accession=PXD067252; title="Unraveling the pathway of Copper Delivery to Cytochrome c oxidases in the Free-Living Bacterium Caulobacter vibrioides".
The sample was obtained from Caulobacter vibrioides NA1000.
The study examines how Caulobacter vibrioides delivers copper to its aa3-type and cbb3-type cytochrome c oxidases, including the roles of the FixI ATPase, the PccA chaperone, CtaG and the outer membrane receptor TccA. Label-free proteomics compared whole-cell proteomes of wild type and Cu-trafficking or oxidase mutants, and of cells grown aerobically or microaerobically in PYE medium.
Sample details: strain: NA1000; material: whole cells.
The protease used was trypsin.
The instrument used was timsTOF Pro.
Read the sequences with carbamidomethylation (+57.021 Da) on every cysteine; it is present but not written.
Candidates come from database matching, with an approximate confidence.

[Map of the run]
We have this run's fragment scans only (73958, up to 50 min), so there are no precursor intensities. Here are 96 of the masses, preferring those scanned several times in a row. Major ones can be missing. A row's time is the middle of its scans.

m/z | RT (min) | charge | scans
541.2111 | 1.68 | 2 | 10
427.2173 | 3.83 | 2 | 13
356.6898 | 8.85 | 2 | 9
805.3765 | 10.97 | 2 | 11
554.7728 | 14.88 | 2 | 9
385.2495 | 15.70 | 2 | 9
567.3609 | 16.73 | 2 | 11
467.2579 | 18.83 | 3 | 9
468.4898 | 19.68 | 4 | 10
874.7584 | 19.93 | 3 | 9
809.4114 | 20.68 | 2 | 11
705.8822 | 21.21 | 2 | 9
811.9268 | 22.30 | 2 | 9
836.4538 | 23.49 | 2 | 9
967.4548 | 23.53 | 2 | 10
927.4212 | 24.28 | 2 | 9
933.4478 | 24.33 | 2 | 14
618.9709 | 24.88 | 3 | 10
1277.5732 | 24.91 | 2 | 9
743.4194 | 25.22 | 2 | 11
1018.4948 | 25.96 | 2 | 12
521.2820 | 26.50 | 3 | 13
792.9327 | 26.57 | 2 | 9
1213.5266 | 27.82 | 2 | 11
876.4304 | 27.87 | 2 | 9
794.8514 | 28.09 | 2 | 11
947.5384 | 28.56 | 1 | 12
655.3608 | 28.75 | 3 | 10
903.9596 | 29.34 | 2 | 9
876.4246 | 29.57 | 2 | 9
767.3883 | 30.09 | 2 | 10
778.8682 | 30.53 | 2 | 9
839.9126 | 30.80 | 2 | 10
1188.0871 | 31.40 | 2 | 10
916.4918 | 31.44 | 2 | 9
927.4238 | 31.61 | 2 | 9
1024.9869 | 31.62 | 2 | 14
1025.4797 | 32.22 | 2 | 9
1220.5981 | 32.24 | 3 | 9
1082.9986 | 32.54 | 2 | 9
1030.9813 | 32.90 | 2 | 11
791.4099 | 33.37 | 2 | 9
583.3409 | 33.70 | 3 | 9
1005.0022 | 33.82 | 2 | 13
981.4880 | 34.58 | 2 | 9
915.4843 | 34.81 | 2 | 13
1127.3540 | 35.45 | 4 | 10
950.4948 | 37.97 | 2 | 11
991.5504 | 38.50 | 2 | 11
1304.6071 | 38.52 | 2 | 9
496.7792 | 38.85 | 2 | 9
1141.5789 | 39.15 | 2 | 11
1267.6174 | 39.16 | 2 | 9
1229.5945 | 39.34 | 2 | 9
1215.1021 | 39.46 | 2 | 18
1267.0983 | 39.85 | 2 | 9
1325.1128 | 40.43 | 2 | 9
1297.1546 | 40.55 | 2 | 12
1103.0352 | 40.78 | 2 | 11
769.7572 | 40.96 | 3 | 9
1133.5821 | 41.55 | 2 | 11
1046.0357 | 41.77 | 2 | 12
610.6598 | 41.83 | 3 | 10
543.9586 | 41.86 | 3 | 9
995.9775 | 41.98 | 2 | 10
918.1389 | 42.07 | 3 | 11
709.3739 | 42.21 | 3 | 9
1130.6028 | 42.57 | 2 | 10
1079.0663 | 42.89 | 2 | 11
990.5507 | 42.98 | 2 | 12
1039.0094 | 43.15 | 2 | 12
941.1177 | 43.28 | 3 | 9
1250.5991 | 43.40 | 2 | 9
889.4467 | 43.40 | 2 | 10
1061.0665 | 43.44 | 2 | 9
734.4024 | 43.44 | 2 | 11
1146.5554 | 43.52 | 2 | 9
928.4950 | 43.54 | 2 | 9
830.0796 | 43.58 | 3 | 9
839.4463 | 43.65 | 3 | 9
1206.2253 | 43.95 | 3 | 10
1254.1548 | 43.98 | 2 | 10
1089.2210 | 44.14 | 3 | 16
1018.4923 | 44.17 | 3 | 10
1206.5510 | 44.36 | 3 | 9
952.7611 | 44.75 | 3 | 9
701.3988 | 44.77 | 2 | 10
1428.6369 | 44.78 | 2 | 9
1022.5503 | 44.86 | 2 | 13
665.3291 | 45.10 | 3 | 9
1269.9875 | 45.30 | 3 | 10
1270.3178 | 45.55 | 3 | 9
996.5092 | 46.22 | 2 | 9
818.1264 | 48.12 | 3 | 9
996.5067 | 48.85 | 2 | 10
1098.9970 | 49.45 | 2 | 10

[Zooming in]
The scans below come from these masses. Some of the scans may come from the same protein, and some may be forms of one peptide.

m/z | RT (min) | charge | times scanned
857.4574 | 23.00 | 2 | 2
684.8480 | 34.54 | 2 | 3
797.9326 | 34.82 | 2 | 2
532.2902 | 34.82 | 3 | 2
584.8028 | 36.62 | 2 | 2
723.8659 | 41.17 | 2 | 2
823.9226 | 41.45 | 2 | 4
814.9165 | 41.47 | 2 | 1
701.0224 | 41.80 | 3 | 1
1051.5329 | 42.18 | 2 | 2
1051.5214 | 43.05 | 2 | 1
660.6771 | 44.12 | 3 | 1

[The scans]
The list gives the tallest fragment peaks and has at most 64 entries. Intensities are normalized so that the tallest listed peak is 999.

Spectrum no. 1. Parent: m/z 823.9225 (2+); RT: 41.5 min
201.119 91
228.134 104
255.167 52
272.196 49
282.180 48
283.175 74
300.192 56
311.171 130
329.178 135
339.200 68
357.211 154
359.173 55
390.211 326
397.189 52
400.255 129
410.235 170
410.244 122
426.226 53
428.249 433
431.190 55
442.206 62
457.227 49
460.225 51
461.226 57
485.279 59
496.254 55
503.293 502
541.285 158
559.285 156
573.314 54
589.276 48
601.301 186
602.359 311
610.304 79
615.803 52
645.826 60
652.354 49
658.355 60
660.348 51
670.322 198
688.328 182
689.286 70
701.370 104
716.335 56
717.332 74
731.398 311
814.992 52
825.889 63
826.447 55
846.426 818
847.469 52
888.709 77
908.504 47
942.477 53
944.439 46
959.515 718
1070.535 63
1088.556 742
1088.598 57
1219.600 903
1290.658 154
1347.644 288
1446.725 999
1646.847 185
Proposed peptide: TVVGAMELDEVLSQR (confident)
Peaks accounted for: 201.119: b2; 228.134: internal-VGA; 272.196: a3; 282.180: b3-H2O; 300.192: b3; 311.171: internal-LSQ-H2O; 329.178: internal-LSQ; 339.200: b4-H2O; 357.211: b4; 359.173: internal-VGAM; 390.211: y3; 400.255: a5; 410.244: b5-H2O; 428.249: b5; 457.227: internal-LDEV; 485.279: y4-H2O; 503.293: y4; 541.285: b6-H2O; 559.285: b6; 601.301: y10-H2O++; 602.359: y5; 610.304: y10++; 645.826: y11++; 670.322: b7-H2O; 688.328: b7; 731.398: y6; 846.426: y7; 942.477: y8-NH3; 959.515: y8; 1070.535: y9-H2O; 1088.556: y9; 1219.600: y10; 1290.658: y11; 1347.644: y12; 1446.725: y13; 1646.847: precursor

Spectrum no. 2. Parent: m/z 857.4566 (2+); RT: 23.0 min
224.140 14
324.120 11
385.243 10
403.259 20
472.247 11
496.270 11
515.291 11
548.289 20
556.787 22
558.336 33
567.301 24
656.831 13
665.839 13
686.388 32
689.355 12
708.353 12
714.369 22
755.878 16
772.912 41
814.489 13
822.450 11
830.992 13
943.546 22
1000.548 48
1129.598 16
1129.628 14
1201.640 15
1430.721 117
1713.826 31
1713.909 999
Proposed peptide: AVITEAEGEKQAQIAR (confident)
Peaks accounted for: 385.243: b4; 496.270: b5-H2O; 556.787: y10-NH3++; 558.336: y5; 656.831: y12-NH3++; 686.388: y6; 714.369: b7; 814.489: y7; 943.546: y8; 1000.548: y9; 1129.598: y10; 1430.721: y13; 1713.909: precursor

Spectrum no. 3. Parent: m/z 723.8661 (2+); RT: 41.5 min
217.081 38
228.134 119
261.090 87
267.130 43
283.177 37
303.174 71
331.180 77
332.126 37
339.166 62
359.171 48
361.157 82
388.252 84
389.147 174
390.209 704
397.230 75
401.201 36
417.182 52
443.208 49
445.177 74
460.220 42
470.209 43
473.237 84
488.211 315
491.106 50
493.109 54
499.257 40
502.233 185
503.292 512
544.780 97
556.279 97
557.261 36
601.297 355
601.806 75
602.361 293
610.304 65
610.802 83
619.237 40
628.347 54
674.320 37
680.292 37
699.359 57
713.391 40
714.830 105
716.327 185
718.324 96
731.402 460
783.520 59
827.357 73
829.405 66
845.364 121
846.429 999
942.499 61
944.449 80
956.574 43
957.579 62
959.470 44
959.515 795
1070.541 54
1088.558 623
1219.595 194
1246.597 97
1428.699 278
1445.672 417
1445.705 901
Relative to scan 1, this peptide measures about 200.11 Da lighter. Shared peaks include that scan's y4, y5, y6, y7, y8, y9, y10 and y10++. Moved by the same mass: scan 1's b5 to 228.134 (b3 here), b6 to 359.171 (b4 here), b7 to 488.211 (b5 here).
Proposed peptide: VGAMELDEVLSQR (confident)
Peaks accounted for: 228.134: b3; 261.090: internal-ME; 303.174: y2; 331.180: a4; 332.126: internal-AME; 359.171: b4; 389.147: internal-GAME; 390.209: y3; 460.220: a5; 470.209: b5-H2O; 488.211: b5; 503.292: y4; 544.780: y9++; 601.297: b6; 602.361: y5; 610.304: y10++; 610.802: y10++ M+1; 674.320: y12++; 713.391: y6-H2O; 716.327: b7; 731.402: y6; 827.357: b8-H2O; 829.405: y7-NH3; 845.364: b8; 846.429: y7; 942.499: y8-NH3; 944.449: b9; 959.515: y8; 1070.541: y9-H2O; 1088.558: y9; 1219.595: y10

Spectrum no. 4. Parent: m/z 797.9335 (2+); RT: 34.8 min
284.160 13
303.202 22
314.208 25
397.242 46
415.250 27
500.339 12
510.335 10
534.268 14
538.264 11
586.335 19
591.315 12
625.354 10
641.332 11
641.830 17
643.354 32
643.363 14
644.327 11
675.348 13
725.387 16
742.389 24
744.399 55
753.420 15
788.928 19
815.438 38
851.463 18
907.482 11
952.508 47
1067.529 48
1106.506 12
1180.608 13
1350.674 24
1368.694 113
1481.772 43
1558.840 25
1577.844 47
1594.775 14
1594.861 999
Proposed peptide: LLSTIDHATGPWGVK (confident)
Peaks accounted for: 303.202: y3; 314.208: b3; 397.242: b4-H2O; 415.250: b4; 510.335: b5-H2O; 534.268: y10++; 586.335: y5; 625.354: b6-H2O; 641.332: y12++; 641.830: y12++ M+1; 643.354: y6; 643.363: b6; 675.348: b13++; 744.399: y7; 788.928: precursor-H2O++; 815.438: y8; 851.463: b8; 952.508: b9; 1067.529: y10; 1180.608: y11; 1350.674: y13-H2O; 1368.694: y13; 1481.772: y14; 1594.861: precursor

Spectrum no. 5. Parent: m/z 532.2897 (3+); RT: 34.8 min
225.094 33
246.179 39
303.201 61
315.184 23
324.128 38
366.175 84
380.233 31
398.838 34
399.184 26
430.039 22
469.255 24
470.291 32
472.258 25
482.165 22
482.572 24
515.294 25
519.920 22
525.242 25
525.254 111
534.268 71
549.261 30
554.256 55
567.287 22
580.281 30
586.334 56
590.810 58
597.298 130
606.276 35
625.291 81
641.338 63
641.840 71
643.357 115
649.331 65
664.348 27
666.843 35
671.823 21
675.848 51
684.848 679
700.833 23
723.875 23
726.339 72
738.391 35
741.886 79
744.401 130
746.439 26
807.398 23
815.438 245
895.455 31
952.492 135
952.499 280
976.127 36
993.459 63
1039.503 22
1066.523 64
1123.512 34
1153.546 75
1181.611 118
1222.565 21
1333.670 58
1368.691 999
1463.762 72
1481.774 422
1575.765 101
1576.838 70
The same neutral mass as scan 4, in a different charge state and at about the same time. The peaks in common include scan 4's y3, y5, y7, y8, y10++, y12++, y13 and y14.
Proposed peptide: LLSTIDHATGPWGVK (confident)
Peaks accounted for: 246.179: y2; 303.201: y3; 324.128: internal-DHA; 366.175: internal-IDH; 472.258: y4-NH3; 525.254: y10-H2O++; 534.268: y10++; 586.334: y5; 590.810: y11++; 641.338: y12++; 641.840: y12++ M+1; 643.357: b6; 675.848: y13-H2O++; 684.848: y13++; 744.401: y7; 815.438: y8; 952.499: b9; 1368.691: y13; 1463.762: y14-H2O; 1481.774: y14

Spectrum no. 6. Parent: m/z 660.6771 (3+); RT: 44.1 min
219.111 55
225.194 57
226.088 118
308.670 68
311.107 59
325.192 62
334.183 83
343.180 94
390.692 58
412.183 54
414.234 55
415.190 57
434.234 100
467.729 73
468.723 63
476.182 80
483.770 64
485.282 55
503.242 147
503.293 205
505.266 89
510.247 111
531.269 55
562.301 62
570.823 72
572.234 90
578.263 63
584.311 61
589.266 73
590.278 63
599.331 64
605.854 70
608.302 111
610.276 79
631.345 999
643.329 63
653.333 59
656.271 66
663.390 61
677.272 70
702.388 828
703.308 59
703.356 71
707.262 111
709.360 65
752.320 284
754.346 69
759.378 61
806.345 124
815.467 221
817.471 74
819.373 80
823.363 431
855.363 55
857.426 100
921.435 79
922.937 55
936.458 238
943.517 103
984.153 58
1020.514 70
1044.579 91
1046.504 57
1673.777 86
Proposed peptide: VDNLM(ox)YAITQLAQTNLR (confident)
Peaks accounted for: 311.107: internal-M(ox)Y; 343.180: y6-NH3++; 414.234: internal-AITQ; 415.190: internal-AQTN; 485.282: y4-H2O; 503.293: y4; 570.823: y10-NH3++; 572.234: b5-NH3; 589.266: b5; 605.854: y11-H2O++; 631.345: y5; 702.388: y6; 752.320: b6; 806.345: b7-NH3; 815.467: y7; 823.363: b7; 936.458: b8; 943.517: y8; 1044.579: y9

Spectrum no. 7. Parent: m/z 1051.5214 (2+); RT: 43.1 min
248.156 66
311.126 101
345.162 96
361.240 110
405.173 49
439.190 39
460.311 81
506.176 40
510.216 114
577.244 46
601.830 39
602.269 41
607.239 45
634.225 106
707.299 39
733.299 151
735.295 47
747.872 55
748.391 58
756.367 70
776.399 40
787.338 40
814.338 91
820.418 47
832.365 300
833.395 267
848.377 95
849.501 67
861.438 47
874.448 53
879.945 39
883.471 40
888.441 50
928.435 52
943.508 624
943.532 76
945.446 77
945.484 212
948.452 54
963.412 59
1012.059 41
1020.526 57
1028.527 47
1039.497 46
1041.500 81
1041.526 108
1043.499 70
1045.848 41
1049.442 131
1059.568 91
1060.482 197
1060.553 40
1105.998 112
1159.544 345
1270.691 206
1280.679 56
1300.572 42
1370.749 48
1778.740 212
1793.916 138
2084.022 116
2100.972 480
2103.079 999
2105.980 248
Proposed peptide: VNMMEQVLDVPQQ(deam)EVITK (tentative); alternatively VNMMEQVLDVPQ(deam)QEVITK (tentative)
The fragments leave the site open.
Peaks accounted for (top candidate): 248.156: y2; 345.162: b3; 361.240: y3; 460.311: y4; 506.176: internal-NMME; 733.299: b6; 832.365: b7; 928.435: b8-NH3; 943.508: y8; 945.446: b8; 1060.482: b9; 1159.544: b10; 1270.691: y11

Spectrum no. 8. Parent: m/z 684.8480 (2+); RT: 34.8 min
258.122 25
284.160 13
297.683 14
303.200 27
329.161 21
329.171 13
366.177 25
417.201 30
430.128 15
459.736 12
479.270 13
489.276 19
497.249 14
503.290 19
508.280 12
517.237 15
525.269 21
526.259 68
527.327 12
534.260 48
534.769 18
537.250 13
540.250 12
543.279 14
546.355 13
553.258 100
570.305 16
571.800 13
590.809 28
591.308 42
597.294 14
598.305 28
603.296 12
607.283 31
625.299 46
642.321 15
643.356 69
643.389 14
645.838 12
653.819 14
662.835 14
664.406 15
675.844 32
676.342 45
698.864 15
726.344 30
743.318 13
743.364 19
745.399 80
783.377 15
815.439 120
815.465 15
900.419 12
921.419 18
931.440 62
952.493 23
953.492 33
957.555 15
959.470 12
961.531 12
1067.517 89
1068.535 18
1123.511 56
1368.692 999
Against scan 5, the neutral mass is about 226.17 Da lighter. Recurring here: that scan's y3, y8, y10++ and y11++. Moved by the same mass: that scan's b6 to 417.201 (b4 here), b9 to 726.344 (b7 here).
Proposed peptide: STIDHATGPWGVK (confident)
Peaks accounted for: 284.160: b3-H2O; 303.200: y3; 366.177: internal-IDH; 417.201: b4; 489.276: y4; 525.269: y10-H2O++; 534.260: y10++; 553.258: b11-H2O++; 590.809: y11++; 597.294: a6; 607.283: b6-H2O; 625.299: b6; 643.356: y6; 675.844: precursor-H2O++; 676.342: precursor-NH3++; 726.344: b7; 783.377: b8; 815.439: y8; 952.493: y9; 1067.517: y10; 1123.511: b11; 1368.692: precursor

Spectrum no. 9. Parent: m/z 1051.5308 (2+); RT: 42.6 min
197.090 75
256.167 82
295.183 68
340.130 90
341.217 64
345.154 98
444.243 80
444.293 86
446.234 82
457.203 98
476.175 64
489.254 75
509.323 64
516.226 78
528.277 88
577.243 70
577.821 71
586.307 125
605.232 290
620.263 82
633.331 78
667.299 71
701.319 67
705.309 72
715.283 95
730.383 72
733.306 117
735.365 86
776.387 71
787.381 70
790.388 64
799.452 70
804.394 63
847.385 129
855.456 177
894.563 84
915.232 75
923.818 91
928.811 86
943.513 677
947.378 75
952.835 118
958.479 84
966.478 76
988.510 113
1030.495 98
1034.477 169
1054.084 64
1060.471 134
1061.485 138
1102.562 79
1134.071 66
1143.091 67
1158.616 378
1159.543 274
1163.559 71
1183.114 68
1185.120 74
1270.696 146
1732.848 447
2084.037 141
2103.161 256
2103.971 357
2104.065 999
Proposed peptide: none found

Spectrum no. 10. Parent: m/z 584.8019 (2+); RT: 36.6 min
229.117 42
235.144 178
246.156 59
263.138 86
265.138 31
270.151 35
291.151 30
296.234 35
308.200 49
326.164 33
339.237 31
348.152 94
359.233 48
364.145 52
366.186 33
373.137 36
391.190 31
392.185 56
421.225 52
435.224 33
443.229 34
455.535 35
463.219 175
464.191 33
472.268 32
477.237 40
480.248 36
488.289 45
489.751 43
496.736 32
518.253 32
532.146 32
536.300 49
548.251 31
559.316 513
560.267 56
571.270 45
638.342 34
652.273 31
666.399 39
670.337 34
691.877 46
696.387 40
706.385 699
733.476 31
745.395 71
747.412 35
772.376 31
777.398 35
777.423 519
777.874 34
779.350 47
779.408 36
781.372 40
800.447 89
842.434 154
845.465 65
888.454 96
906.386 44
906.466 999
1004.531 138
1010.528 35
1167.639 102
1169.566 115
Proposed peptide: YVEAFAELAR (confident)
Peaks accounted for: 229.117: internal-VE; 235.144: a2; 246.156: y2; 263.138: b2; 348.152: internal-EAF; 392.185: b3; 435.224: a4; 463.219: b4; 488.289: y4; 559.316: y5; 706.385: y6; 777.423: y7; 888.454: y8-H2O; 906.466: y8

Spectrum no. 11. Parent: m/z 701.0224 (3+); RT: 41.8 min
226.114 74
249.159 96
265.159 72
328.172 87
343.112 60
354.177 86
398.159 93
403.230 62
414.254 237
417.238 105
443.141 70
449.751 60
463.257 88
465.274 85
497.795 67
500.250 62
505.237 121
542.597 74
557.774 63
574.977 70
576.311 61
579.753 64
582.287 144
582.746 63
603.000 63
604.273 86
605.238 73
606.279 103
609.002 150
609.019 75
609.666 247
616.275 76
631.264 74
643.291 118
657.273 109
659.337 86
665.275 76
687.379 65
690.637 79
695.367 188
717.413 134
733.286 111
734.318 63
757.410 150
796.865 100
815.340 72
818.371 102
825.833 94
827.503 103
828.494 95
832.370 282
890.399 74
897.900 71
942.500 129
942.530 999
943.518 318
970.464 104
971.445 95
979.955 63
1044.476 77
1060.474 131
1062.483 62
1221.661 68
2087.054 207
Proposed peptide: VNMMEQVLDVPQQEVITK (fairly confident)
Peaks accounted for: 354.177: internal-PQQ; 463.257: y8-NH3++; 582.287: internal-PQQEV; 605.238: b5; 695.367: internal-PQQEVI; 717.413: y6; 733.286: b6; 815.340: b7-NH3; 832.370: b7; 942.530: y8; 1060.474: b9

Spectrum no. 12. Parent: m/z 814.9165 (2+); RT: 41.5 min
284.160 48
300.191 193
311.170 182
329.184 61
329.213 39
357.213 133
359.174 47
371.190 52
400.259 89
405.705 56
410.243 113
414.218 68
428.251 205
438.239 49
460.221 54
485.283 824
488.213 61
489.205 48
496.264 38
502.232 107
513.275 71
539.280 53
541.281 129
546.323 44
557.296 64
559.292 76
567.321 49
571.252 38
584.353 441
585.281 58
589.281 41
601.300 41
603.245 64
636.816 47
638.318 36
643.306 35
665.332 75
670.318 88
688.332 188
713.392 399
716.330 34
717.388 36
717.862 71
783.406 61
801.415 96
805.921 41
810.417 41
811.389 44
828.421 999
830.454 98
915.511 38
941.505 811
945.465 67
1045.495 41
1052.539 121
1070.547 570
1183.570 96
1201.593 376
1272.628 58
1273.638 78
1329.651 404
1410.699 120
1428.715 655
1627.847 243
Compared with scan 1, the neutral mass is about 18.01 Da lighter. The peaks in common include that scan's b3, b4, b5, b6 and b7. Moved by the same mass: scan 1's y4 to 485.283, y5 to 584.353, y6 to 713.392, y7 to 828.421, y8 to 941.505.
Proposed peptide: TVVGAMELDEVLS(-h2o)QR (fairly confident)
Peaks accounted for: 300.191: b3; 311.170: internal-LS(-h2o)Q; 357.213: b4; 359.174: internal-VGAM; 405.705: y7-H2O++; 410.243: b5-H2O; 428.251: b5; 485.283: y4; 489.205: internal-MELD; 541.281: b6-H2O; 559.292: b6; 567.321: y5-NH3; 584.353: y5; 601.300: y10++; 636.816: y11++; 665.332: y12++; 670.318: b7-H2O; 688.332: b7; 713.392: y6; 783.406: b8-H2O; 801.415: b8; 805.921: precursor-H2O++; 810.417: y7-H2O; 811.389: y7-NH3; 828.421: y7; 941.505: y8; 1045.495: b10; 1052.539: y9-H2O; 1070.547: y9; 1183.570: y10-H2O; 1201.593: y10; 1272.628: y11; 1273.638: y11 M+1; 1329.651: y12; 1410.699: y13-H2O; 1428.715: y13

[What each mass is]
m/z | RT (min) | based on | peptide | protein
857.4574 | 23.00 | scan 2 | AVITEAEGEKQAQIAR | Protein QmcA (A0A0H3CDE5)
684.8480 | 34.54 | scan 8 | STIDHATGPWGVK | Protein QmcA (A0A0H3CDE5)
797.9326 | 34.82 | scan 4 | LLSTIDHATGPWGVK | Protein QmcA (A0A0H3CDE5)
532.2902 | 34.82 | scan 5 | LLSTIDHATGPWGVK | Protein QmcA (A0A0H3CDE5)
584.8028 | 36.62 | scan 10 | YVEAFAELAR | Protein QmcA (A0A0H3CDE5)
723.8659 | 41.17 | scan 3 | VGAMELDEVLSQR | Protein QmcA (A0A0H3CDE5)
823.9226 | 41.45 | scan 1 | TVVGAMELDEVLSQR | Protein QmcA (A0A0H3CDE5)
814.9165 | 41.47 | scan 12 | TVVGAMELDEVLS(-h2o)QR | Protein QmcA (A0A0H3CDE5)
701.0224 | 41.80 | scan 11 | VNMMEQVLDVPQQEVITK | Protein QmcA (A0A0H3CDE5)
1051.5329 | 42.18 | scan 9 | no label | -
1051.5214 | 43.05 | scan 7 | VNMMEQVLDVPQQ(deam)EVITK (site uncertain) | Protein QmcA (A0A0H3CDE5)
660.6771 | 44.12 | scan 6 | VDNLM(ox)YAITQLAQTNLR | Protein QmcA (A0A0H3CDE5)

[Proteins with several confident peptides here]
- Scans 1, 2, 3, 4, 5, 6, 7, 8, 10, 11 and 12: 8 peptides of Protein QmcA (CCNA_03485, A0A0H3CDE5). These scans cover residues 60-77, 102-133, 140-154, 185-200 and 260-269 of its 324 residues.